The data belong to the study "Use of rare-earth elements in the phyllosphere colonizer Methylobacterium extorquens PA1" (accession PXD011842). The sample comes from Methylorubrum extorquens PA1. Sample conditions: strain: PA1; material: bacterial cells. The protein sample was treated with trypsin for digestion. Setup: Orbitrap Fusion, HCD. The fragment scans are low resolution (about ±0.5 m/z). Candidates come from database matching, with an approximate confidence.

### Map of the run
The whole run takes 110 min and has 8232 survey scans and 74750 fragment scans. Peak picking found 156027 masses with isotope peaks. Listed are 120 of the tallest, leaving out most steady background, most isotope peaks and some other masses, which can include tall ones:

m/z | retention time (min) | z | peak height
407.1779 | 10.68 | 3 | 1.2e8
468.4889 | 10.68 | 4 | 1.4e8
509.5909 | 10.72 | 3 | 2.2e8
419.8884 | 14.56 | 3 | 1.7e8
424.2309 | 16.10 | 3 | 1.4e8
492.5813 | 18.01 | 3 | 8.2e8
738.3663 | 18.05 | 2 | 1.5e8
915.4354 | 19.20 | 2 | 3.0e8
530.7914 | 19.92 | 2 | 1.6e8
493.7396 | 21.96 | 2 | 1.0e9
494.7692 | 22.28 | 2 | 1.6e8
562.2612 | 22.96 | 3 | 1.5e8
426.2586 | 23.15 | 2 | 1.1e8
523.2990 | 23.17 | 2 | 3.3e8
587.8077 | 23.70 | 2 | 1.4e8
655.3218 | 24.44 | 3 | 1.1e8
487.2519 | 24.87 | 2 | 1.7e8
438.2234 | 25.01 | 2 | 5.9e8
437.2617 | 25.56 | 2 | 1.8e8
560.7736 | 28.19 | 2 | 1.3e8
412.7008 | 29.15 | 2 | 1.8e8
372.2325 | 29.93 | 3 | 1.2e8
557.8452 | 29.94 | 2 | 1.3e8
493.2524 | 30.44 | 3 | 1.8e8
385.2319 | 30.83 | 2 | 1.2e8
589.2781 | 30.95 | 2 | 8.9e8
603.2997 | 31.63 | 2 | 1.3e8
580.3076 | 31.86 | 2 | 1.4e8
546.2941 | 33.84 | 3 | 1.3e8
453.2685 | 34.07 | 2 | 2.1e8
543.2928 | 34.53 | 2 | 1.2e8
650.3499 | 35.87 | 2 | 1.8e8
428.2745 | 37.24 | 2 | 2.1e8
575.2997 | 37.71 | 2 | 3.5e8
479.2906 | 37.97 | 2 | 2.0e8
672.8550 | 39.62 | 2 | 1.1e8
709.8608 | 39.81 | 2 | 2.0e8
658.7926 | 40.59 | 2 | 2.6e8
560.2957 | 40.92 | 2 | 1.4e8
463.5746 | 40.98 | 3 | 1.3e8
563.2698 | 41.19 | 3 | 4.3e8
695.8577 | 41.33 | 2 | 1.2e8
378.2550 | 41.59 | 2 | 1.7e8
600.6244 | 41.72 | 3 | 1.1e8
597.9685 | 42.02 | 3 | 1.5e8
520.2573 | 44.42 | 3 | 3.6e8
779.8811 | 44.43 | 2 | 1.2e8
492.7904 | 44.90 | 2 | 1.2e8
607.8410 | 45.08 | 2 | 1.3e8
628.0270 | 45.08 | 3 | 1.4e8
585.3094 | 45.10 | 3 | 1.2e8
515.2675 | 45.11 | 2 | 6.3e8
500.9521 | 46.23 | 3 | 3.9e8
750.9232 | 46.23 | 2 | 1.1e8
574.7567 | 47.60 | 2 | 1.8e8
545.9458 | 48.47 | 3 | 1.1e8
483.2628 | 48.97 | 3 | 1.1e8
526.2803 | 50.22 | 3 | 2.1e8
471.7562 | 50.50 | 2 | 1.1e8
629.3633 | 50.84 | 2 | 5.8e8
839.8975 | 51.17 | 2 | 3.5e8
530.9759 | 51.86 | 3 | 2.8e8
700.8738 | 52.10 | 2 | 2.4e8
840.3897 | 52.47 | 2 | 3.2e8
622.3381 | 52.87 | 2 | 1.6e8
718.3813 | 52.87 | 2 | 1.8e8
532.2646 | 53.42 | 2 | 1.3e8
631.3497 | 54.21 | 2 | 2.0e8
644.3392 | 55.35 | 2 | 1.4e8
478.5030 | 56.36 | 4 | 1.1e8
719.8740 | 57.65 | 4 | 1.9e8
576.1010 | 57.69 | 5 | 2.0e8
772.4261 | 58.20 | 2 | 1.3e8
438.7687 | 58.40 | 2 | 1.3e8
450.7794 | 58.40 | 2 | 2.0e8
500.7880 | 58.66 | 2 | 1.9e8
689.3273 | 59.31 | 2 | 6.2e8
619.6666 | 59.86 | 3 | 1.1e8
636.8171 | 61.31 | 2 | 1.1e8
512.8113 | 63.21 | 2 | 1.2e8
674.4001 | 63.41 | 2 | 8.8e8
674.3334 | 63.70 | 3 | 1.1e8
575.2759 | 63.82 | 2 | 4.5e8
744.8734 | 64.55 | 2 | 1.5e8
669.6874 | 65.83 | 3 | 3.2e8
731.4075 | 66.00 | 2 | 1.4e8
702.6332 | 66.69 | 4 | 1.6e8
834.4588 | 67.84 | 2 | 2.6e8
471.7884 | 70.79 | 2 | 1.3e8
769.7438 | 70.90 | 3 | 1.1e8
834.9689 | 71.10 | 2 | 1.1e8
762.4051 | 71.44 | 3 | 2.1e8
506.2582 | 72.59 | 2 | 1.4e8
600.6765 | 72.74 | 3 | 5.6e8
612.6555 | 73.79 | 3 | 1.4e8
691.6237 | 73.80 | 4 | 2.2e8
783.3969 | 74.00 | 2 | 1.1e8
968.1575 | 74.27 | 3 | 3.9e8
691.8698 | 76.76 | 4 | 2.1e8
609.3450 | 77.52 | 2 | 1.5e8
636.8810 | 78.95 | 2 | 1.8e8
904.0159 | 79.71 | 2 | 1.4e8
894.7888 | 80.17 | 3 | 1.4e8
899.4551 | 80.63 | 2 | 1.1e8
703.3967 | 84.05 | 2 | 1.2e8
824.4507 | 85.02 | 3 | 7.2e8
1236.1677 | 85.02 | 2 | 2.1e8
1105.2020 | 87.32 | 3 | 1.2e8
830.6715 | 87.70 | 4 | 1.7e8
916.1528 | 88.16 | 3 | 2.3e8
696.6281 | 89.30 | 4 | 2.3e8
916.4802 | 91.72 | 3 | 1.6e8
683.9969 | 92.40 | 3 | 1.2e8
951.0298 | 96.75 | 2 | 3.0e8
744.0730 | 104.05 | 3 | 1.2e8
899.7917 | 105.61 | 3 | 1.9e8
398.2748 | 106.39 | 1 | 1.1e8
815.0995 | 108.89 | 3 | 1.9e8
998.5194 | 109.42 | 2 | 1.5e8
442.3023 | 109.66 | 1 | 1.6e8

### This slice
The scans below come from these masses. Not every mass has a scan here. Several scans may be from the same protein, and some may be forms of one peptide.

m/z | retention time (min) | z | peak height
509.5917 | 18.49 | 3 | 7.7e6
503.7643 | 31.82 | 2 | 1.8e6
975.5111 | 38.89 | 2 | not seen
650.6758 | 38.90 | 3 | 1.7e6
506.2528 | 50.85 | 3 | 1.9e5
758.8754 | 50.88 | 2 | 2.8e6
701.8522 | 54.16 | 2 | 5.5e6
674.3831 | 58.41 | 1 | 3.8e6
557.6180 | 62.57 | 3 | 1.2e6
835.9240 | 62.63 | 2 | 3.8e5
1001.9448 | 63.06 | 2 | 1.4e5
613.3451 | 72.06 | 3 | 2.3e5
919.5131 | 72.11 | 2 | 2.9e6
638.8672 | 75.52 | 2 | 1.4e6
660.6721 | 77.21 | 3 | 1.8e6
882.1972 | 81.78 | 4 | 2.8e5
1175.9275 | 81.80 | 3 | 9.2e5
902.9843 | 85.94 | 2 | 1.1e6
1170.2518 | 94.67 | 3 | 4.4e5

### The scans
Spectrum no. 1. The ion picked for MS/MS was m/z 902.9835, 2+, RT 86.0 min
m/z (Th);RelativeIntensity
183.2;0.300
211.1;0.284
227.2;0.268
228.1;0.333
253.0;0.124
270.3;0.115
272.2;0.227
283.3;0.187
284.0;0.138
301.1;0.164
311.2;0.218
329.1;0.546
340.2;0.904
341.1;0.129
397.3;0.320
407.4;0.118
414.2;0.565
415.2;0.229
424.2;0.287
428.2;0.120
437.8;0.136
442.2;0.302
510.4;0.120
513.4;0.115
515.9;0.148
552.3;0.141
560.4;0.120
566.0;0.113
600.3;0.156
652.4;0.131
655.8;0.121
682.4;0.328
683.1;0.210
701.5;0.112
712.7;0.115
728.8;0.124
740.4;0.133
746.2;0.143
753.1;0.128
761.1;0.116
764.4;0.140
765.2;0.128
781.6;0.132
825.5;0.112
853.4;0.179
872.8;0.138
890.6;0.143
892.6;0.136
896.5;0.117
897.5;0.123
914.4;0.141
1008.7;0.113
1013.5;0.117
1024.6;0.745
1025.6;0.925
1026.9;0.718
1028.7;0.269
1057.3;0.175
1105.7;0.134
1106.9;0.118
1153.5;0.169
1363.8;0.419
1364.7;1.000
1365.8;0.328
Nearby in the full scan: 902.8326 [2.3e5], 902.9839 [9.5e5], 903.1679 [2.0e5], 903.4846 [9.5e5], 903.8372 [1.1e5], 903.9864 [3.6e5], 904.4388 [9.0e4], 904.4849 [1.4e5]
Possible identities:
- TGLGLPLEPYGFSGAVAR (confidence 0.90)
Marked peaks: 228.1 -> y2-H2O, 272.2 -> b3, 311.2 -> b4-H2O, 329.1 -> b4, 442.2 -> b5, 560.4 -> y6, 652.4 -> b7, 682.4 -> y13++, 764.4 -> y8, 781.6 -> b8, 1024.6 -> y10, 1153.5 -> y11, 1363.8 -> y13

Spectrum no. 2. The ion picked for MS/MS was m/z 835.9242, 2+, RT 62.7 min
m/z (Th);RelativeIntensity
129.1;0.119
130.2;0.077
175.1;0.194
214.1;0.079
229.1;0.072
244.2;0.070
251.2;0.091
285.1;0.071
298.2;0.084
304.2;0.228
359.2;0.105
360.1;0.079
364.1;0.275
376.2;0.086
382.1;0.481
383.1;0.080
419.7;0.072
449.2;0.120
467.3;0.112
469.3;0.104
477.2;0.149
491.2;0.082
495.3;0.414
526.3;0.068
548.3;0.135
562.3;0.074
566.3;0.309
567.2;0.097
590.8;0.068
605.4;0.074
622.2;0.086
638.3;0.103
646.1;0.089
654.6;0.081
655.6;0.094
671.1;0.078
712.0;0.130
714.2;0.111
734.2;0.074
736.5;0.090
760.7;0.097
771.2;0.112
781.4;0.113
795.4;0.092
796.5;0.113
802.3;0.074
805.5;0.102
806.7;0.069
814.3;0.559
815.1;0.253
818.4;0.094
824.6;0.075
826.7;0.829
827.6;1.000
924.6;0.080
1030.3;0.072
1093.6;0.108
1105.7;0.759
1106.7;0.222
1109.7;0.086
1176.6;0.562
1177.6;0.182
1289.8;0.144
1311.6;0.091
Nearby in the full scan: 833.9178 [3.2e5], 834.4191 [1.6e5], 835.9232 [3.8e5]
Possible identities:
- EDHIAPALSVFEGSAK (confidence 0.99)
Marked peaks: 129.1 -> y1-H2O, 364.1 -> b3-H2O, 382.1 -> b3, 383.1 -> b3 isotope, 467.3 -> a4, 469.3 -> y9++, 477.2 -> b4-H2O, 491.2 -> y5, 495.3 -> b4, 548.3 -> b5-H2O, 566.3 -> b5, 567.2 -> b5 isotope, 590.8 -> b11++, 638.3 -> y6, 655.6 -> b12++, 714.2 -> y14++, 734.2 -> b7, 824.6 -> y8, 826.7 -> prec-H2O++, 1105.7 -> y11, 1106.7 -> y11 isotope, 1176.6 -> y12, 1177.6 -> y12 isotope, 1289.8 -> y13

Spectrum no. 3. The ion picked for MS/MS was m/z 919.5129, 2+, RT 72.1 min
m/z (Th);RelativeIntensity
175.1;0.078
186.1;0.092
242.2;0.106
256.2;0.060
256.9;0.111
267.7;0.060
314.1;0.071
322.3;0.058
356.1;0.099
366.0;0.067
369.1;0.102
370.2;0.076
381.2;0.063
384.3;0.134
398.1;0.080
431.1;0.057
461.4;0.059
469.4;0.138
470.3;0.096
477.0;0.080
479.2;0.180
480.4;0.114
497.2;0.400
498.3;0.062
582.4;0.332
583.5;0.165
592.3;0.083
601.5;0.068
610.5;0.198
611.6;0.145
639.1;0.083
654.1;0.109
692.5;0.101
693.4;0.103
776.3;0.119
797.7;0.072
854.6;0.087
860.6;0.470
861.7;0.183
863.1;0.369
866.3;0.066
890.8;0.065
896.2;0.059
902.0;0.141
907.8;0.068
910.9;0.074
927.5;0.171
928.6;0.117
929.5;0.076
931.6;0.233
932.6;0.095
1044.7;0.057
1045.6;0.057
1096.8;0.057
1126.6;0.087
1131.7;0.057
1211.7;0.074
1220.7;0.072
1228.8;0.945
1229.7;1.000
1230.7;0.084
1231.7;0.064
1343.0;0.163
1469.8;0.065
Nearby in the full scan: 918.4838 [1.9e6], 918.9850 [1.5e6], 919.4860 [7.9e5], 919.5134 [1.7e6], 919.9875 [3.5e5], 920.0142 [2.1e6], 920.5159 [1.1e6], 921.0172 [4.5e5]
Possible identities:
- IPGTGALPSLAPAPGTYVR (confidence 0.99)
Marked peaks: 175.1 -> y1, 256.2 -> y2-H2O, 369.1 -> b4, 469.4 -> a6, 479.2 -> b6-H2O, 497.2 -> b6, 498.3 -> b6 isotope, 582.4 -> a7, 592.3 -> b7-H2O, 610.5 -> b7, 692.5 -> y6, 860.6 -> y8, 861.7 -> y8 isotope, 863.1 -> y18++, 907.8 -> b10, 931.6 -> y9, 932.6 -> y9 isotope, 1044.7 -> y10, 1131.7 -> y11, 1211.7 -> y12-NH3, 1228.8 -> y12, 1469.8 -> y15

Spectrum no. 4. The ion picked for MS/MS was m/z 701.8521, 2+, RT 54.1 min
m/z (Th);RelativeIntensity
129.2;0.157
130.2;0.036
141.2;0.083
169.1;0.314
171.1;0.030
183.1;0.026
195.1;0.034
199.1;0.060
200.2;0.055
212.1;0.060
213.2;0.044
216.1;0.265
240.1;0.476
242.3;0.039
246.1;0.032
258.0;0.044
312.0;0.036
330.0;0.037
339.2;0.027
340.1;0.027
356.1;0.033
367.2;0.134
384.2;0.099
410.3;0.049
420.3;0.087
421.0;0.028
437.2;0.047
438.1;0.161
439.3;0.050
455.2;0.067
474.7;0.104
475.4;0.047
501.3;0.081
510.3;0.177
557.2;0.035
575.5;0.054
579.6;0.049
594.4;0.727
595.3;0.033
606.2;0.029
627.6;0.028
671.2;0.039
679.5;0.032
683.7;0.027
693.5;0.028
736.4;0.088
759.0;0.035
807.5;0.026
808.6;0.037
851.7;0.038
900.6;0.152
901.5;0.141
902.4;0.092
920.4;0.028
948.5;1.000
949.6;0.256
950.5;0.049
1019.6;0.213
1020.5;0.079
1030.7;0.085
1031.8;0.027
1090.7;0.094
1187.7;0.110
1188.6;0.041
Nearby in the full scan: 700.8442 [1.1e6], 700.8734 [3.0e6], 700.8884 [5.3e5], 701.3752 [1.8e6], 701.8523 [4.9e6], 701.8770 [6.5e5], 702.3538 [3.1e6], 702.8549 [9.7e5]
Possible identities:
- TNPAAPDFETIAR (confidence 0.99)
Marked peaks: 199.1 -> b2-NH3, 216.1 -> b2, 246.1 -> y2, 367.2 -> b4-NH3, 384.2 -> b4, 437.2 -> b5-H2O, 438.1 -> b5-NH3, 439.3 -> b5-NH3 isotope, 455.2 -> b5, 474.7 -> y8++, 501.3 -> y9-H2O++, 510.3 -> y9++, 594.4 -> y11++, 736.4 -> y6, 948.5 -> y8, 949.6 -> y8 isotope, 1019.6 -> y9, 1020.5 -> y9 isotope, 1090.7 -> y10, 1187.7 -> y11, 1188.6 -> y11 isotope

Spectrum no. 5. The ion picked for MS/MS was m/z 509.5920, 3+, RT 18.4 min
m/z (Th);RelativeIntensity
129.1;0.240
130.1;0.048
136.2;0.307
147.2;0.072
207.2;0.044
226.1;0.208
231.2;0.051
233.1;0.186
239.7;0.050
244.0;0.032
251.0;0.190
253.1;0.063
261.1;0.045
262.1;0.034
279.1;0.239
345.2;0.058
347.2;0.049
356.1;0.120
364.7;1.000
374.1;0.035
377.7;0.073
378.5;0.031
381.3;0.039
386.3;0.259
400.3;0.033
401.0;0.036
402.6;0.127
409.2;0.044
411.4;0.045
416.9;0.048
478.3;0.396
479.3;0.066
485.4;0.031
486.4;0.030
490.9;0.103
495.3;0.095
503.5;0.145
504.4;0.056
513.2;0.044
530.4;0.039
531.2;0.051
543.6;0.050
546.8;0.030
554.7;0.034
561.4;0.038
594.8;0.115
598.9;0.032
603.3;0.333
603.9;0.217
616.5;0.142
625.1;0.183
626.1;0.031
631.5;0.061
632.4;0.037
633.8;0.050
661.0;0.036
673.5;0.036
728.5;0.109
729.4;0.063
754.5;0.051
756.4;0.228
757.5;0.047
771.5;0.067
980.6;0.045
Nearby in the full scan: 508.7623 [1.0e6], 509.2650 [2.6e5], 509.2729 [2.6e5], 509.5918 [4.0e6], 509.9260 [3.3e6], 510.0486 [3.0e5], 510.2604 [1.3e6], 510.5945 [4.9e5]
Possible identities: no confident match

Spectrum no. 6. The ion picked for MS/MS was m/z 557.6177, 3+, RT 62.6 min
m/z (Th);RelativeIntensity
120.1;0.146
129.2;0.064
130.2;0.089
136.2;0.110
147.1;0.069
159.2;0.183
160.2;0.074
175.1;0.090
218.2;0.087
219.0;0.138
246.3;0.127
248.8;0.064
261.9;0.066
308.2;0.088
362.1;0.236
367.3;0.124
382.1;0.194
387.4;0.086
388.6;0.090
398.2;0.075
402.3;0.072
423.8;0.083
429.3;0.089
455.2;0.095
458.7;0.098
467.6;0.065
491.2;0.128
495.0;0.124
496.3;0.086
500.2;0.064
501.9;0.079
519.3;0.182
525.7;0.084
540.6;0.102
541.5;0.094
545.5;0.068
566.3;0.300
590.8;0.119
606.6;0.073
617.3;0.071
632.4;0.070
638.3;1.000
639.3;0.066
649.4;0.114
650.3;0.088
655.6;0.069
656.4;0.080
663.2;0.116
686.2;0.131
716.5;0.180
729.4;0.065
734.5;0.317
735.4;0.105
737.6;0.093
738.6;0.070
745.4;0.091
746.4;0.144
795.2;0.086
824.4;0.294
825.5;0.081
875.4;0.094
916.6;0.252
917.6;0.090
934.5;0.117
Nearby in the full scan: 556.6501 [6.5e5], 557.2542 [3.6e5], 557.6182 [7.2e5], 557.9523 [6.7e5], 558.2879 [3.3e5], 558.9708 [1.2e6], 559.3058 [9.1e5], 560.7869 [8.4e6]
Same neutral mass as scan 2, in a different charge state and at about the same time. Shared peaks include that scan's b3, b5, b7, b11++, b12++, y5, y6 and y8.
Possible identities:
- EDHIAPALSVFEGSAK (confidence 0.99)
Marked peaks: 120.1 -> imm. F, 129.2 -> y1-H2O, 130.2 -> y1-NH3, 147.1 -> y1, 218.2 -> y2, 246.3 -> y5++, 362.1 -> y4, 382.1 -> b3, 467.6 -> b9++, 491.2 -> y5, 566.3 -> b5, 590.8 -> b11++, 638.3 -> y6, 639.3 -> y6 isotope, 655.6 -> b12++, 663.2 -> b6, 734.5 -> b7, 735.4 -> b7 isotope, 737.6 -> y7, 824.4 -> y8, 825.5 -> y8 isotope, 934.5 -> b9

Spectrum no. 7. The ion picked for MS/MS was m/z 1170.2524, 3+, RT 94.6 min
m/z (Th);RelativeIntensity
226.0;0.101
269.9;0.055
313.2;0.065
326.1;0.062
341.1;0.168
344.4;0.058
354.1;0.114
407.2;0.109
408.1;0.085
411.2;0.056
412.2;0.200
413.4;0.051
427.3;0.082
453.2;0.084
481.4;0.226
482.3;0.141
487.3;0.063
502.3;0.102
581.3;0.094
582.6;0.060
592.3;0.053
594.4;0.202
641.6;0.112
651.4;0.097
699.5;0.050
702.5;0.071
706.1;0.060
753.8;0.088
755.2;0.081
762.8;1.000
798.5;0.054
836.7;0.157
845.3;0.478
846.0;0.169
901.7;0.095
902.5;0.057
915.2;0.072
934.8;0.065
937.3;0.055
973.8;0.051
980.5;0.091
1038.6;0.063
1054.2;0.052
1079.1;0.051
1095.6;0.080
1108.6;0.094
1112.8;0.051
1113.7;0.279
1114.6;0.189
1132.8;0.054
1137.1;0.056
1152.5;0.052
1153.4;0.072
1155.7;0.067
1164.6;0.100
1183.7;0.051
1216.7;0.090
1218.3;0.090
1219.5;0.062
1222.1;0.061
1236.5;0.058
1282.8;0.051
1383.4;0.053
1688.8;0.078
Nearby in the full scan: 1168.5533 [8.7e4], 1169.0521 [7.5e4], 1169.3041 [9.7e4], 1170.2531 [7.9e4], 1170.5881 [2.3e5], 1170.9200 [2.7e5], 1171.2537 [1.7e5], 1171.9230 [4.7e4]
Possible identities:
- [-17.0265]-QSAAASLKPFEPAGQGALLPGANLQGASEIDEMTR (confidence 0.90)
Marked peaks: 313.2 -> a4, 326.1 -> y5++, 341.1 -> b4, 407.2 -> y3, 412.2 -> b5, 413.4 -> b5 isotope, 481.4 -> b6-H2O, 594.4 -> b7-H2O, 641.6 -> b13++, 651.4 -> y5, 762.8 -> b16++, 845.3 -> y16++, 901.7 -> y17++, 980.5 -> y8, 1095.6 -> b11-H2O, 1108.6 -> y10, 1113.7 -> b11, 1137.1 -> b24++, 1164.6 -> prec-H2O+++, 1236.5 -> y11, 1688.8 -> y16

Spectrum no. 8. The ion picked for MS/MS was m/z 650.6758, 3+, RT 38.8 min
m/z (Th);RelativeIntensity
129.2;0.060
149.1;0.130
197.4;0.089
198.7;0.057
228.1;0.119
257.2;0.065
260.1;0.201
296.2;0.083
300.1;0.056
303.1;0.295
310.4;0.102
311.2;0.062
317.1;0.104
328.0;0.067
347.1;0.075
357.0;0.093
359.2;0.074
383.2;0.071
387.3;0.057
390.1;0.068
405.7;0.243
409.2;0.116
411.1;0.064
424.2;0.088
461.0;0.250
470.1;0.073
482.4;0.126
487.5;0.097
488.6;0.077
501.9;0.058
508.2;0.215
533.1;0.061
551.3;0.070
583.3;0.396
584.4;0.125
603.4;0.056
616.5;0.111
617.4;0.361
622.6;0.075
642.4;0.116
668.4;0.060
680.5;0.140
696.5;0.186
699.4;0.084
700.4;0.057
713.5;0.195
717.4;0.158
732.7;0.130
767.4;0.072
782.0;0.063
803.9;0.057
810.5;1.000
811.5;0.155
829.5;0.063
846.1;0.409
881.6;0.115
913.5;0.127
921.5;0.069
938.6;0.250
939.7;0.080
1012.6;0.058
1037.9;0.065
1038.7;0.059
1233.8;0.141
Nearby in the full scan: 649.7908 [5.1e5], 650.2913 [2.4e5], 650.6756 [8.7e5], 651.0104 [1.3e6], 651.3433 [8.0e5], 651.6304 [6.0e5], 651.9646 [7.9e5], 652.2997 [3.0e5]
Possible identities:
- MQGAVTEPVVQPPPTDKR (confidence 0.99)
Marked peaks: 260.1 -> b2, 300.1 -> b3-NH3, 303.1 -> y2, 317.1 -> b3, 405.7 -> y7++, 616.5 -> y5, 617.4 -> y11++, 696.5 -> y6-NH3, 699.4 -> b7-H2O, 713.5 -> y6, 717.4 -> b7, 732.7 -> y13++, 782.0 -> y14++, 810.5 -> y7, 811.5 -> y7 isotope, 846.1 -> y16++, 913.5 -> b9, 921.5 -> y8-NH3, 938.6 -> y8, 939.7 -> y8 isotope, 1012.6 -> b10, 1233.8 -> y11

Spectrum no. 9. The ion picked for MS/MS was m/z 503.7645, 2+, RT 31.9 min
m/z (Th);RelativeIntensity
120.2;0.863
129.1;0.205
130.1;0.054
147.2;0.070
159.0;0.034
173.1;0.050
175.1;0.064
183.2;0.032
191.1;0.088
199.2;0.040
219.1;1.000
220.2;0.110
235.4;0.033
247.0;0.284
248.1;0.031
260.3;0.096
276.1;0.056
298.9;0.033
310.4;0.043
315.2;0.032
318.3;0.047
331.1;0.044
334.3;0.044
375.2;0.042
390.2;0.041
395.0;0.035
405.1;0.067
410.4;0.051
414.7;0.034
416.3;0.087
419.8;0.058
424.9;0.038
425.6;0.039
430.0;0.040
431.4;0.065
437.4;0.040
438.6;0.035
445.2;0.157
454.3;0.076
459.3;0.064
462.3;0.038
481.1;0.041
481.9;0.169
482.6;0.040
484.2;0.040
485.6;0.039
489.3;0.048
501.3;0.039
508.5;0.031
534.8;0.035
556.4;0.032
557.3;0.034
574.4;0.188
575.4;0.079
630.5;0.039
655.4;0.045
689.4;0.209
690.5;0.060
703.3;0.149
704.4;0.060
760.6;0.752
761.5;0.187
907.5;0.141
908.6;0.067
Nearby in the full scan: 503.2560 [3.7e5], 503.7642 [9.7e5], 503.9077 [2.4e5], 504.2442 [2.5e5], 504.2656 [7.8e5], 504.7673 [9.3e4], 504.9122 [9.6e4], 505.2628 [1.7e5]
Possible identities:
- VFADEGQIK (confidence 0.99)
Marked peaks: 120.2 -> imm. F, 129.1 -> y1-H2O, 147.2 -> y1, 219.1 -> a2, 247.0 -> b2, 260.3 -> y2, 318.3 -> b3, 445.2 -> y4, 556.4 -> y5-H2O, 557.3 -> y5-NH3, 574.4 -> y5, 575.4 -> y5 isotope, 689.4 -> y6, 690.5 -> y6 isotope, 760.6 -> y7, 761.5 -> y7 isotope, 907.5 -> y8, 908.6 -> y8 isotope

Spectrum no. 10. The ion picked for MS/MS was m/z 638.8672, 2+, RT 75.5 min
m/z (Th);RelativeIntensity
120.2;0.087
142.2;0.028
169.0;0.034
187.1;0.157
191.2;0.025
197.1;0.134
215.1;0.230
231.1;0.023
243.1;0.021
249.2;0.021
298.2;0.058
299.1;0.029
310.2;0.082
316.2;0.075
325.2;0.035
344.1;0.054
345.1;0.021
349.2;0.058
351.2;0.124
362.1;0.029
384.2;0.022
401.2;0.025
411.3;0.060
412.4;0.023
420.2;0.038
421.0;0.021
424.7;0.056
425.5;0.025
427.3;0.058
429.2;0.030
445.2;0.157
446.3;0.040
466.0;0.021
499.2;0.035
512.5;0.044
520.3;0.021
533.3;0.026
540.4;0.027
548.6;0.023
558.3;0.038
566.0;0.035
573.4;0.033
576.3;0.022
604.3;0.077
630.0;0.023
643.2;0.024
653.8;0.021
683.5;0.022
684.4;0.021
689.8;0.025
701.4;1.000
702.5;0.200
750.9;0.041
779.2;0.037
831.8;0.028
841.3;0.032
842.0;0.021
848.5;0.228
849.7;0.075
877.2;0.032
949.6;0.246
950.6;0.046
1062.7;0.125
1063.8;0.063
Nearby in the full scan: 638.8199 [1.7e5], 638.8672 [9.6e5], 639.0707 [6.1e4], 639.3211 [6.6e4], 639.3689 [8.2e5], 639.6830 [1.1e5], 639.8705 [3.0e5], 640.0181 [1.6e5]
Possible identities:
- ITLTFPALASSR (confidence 0.99)
Marked peaks: 120.2 -> imm. F, 187.1 -> a2, 197.1 -> b2-H2O, 215.1 -> b2, 310.2 -> b3-H2O, 349.2 -> y3, 351.2 -> y7++, 401.2 -> a4, 411.3 -> b4-H2O, 412.4 -> b4-H2O isotope, 420.2 -> y4, 429.2 -> b4, 533.3 -> y5, 558.3 -> b5-H2O, 576.3 -> b5, 683.5 -> y7-H2O, 701.4 -> y7, 702.5 -> y7 isotope, 848.5 -> y8, 849.7 -> y8 isotope, 949.6 -> y9, 950.6 -> y9 isotope, 1062.7 -> y10, 1063.8 -> y10 isotope

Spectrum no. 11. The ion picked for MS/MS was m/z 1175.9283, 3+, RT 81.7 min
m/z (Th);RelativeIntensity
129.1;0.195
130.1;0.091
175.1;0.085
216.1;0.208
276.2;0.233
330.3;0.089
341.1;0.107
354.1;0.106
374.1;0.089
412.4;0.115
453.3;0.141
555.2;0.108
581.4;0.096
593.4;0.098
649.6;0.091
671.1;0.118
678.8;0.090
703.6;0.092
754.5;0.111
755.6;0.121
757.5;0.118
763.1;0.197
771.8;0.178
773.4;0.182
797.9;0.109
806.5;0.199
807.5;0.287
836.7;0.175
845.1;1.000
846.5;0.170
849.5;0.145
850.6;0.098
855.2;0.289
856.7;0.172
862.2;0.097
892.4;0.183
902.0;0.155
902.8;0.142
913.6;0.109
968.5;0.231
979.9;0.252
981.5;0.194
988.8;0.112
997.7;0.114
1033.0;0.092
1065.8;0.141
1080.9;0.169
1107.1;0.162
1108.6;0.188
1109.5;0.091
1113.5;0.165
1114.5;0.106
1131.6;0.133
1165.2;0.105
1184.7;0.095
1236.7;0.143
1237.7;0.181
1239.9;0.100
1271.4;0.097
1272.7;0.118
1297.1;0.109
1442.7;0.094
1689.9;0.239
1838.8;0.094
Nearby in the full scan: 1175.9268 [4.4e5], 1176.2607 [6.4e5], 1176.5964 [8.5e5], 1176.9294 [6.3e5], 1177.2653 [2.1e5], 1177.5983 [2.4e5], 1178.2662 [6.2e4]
Against scan 7, this peptide measures about 17.03 Da heavier. Shared peaks include that scan's y10, y11 and y16++.
Possible identities:
- QSAAASLKPFEPAGQGALLPGANLQGASEIDEMTR (confidence 0.90)
Marked peaks: 175.1 -> y1, 216.1 -> b2, 276.2 -> y2, 341.1 -> b4-NH3, 757.5 -> b8, 806.5 -> b17++, 845.1 -> y16++, 968.5 -> b20++, 1080.9 -> y32+++ or b23-NH3++, 1108.6 -> y10, 1109.5 -> y10 isotope, 1113.5 -> b11-NH3, 1236.7 -> y11

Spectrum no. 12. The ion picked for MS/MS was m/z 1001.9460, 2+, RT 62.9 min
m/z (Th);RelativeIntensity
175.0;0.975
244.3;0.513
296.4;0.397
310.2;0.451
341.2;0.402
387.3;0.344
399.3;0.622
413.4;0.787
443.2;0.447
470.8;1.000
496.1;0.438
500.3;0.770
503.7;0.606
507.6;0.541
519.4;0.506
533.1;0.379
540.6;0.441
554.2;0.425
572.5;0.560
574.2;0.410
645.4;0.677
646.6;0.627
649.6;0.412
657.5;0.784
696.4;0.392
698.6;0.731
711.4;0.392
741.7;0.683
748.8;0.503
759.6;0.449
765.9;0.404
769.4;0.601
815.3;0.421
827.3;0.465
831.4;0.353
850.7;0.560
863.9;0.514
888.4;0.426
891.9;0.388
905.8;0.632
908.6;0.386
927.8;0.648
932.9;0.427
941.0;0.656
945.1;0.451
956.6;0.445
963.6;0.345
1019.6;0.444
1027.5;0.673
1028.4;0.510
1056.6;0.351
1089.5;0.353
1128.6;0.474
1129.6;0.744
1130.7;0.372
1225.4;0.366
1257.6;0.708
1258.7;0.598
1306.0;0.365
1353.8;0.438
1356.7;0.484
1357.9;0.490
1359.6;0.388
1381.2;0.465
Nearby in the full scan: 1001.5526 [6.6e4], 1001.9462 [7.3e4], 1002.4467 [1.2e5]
Possible identities:
- WAEEMVETAEGIDEHTR (confidence 0.99)
Marked peaks: 175.0 -> y1, 387.3 -> b3, 413.4 -> y3, 657.5 -> y5, 827.3 -> y7, 956.6 -> y8, 1027.5 -> y9, 1028.4 -> y9 isotope, 1128.6 -> y10, 1257.6 -> y11, 1258.7 -> y11 isotope, 1356.7 -> y12

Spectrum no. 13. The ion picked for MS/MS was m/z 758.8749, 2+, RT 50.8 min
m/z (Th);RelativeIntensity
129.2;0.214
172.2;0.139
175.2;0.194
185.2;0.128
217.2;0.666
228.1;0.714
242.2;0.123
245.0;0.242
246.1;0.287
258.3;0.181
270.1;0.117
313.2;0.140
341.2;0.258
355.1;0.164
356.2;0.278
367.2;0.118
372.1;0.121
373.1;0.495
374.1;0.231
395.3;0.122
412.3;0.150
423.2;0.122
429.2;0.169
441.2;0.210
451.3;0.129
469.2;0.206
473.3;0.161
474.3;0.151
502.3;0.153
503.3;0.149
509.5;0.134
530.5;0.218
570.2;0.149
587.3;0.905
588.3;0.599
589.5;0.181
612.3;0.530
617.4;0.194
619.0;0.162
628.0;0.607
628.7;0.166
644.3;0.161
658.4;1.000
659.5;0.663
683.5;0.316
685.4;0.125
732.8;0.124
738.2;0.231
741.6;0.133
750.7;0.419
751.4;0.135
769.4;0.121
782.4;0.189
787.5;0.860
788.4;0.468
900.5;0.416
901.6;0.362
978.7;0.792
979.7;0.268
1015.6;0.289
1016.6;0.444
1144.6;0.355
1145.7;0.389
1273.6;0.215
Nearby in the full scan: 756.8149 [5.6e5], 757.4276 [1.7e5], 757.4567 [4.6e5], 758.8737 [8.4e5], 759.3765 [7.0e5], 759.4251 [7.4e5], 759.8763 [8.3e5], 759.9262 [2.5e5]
Possible identities:
- MLQEDLEAGGGQLR (confidence 0.99)
Marked peaks: 175.2 -> y1, 217.2 -> a2, 356.2 -> b3-NH3, 373.1 -> b3, 473.3 -> y4, 502.3 -> b4, 530.5 -> y5, 587.3 -> y6, 617.4 -> b5, 658.4 -> y7, 769.4 -> y8-H2O, 787.5 -> y8, 788.4 -> y8 isotope, 900.5 -> y9, 1015.6 -> y10, 1144.6 -> y11

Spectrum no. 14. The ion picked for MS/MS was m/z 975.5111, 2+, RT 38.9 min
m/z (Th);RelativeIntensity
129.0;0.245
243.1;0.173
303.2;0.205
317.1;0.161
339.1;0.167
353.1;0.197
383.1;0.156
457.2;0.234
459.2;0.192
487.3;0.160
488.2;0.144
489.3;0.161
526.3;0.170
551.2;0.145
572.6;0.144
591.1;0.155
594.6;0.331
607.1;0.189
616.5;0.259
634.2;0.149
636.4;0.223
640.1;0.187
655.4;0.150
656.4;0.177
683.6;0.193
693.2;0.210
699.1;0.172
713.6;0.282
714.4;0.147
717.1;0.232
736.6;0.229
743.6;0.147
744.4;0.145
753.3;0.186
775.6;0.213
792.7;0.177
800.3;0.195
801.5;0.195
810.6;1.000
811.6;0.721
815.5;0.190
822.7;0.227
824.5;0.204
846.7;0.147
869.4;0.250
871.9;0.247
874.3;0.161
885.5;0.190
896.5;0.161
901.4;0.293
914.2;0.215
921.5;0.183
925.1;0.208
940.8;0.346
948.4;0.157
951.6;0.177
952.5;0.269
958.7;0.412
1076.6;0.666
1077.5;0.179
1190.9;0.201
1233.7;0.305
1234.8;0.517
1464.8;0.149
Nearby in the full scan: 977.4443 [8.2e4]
Same neutral mass as scan 8, at another charge and at about the same time. The peaks in common include scan 8's b3, y2, y5, y6, y7 and y11.
Possible identities:
- MQGAVTEPVVQPPPTDKR (confidence 0.90)
Marked peaks: 243.1 -> b2-NH3, 303.2 -> y2, 317.1 -> b3, 459.2 -> a5, 487.3 -> b5, 616.5 -> y5, 713.6 -> y6, 810.6 -> y7, 896.5 -> b9-NH3, 921.5 -> y8-NH3, 1233.7 -> y11

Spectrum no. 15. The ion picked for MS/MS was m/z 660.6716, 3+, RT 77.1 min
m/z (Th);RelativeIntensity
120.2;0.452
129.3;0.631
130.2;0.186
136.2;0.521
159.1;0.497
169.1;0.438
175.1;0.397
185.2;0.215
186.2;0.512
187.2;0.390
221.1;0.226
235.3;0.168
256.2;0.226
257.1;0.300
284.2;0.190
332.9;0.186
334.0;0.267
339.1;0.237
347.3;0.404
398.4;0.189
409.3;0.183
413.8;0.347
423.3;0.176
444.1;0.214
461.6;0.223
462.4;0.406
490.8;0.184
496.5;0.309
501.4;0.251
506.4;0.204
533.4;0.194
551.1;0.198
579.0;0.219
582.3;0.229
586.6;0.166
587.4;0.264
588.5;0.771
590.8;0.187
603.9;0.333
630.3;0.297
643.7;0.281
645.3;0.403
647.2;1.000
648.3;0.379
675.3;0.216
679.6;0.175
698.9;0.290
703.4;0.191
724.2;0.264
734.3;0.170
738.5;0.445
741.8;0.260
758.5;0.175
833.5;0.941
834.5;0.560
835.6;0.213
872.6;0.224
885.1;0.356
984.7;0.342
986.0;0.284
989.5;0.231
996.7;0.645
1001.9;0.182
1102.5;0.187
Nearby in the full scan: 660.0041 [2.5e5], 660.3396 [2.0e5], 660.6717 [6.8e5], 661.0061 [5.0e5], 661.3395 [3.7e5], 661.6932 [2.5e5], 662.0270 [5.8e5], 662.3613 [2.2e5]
Possible identities:
- GKAPAAFDLLYWNADATR (confidence 0.99)
Marked peaks: 120.2 -> imm. F, 129.3 -> b3++, 136.2 -> imm. Y, 159.1 -> imm. W, 175.1 -> y1, 186.2 -> b2, 257.1 -> b3, 347.3 -> y3, 462.4 -> y4, 496.5 -> b6, 533.4 -> y5, 630.3 -> y6-NH3, 647.2 -> y6, 648.3 -> y6 isotope, 758.5 -> b8, 833.5 -> y7, 834.5 -> y7 isotope, 984.7 -> b10, 996.7 -> y8

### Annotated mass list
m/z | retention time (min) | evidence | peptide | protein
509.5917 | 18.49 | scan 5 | unknown | -
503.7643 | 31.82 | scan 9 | VFADEGQIK | phaC
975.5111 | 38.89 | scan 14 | MQGAVTEPVVQPPPTDKR | phaC
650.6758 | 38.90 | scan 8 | MQGAVTEPVVQPPPTDKR | phaC
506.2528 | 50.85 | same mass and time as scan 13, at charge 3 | MLQEDLEAGGGQLR | phaC
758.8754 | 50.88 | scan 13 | MLQEDLEAGGGQLR | phaC
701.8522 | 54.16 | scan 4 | TNPAAPDFETIAR | phaC
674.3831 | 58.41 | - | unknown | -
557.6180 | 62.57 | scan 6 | EDHIAPALSVFEGSAK | phaC
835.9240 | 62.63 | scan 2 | EDHIAPALSVFEGSAK | phaC
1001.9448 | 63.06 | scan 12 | WAEEMVETAEGIDEHTR | phaC
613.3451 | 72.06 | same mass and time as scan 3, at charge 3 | IPGTGALPSLAPAPGTYVR | phaC
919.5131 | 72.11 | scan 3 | IPGTGALPSLAPAPGTYVR | phaC
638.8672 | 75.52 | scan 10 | ITLTFPALASSR | pgl
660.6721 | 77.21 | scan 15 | GKAPAAFDLLYWNADATR | phaC
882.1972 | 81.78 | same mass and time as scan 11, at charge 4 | QSAAASLKPFEPAGQGALLPGANLQGASEIDEMTR | phaC
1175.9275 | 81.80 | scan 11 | QSAAASLKPFEPAGQGALLPGANLQGASEIDEMTR | phaC
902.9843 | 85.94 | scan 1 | TGLGLPLEPYGFSGAVAR | DUF2141 domain-containing protein (A0AAX3WCY5)
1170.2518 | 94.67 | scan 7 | [-17.0265]-QSAAASLKPFEPAGQGALLPGANLQGASEIDEMTR | phaC

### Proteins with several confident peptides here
- Scans 2, 3, 4, 6, 7, 8, 9, 11, 12, 13, 14 and 15: 9 peptides of Poly(3-hydroxyalkanoate) polymerase (phaC, P52070, Methylorubrum extorquens). These scans cover residues 6-18, 29-63, 101-118, 143-159, 203-216, 382-390, 431-448, 495-510 and 584-602 of its 605 residues.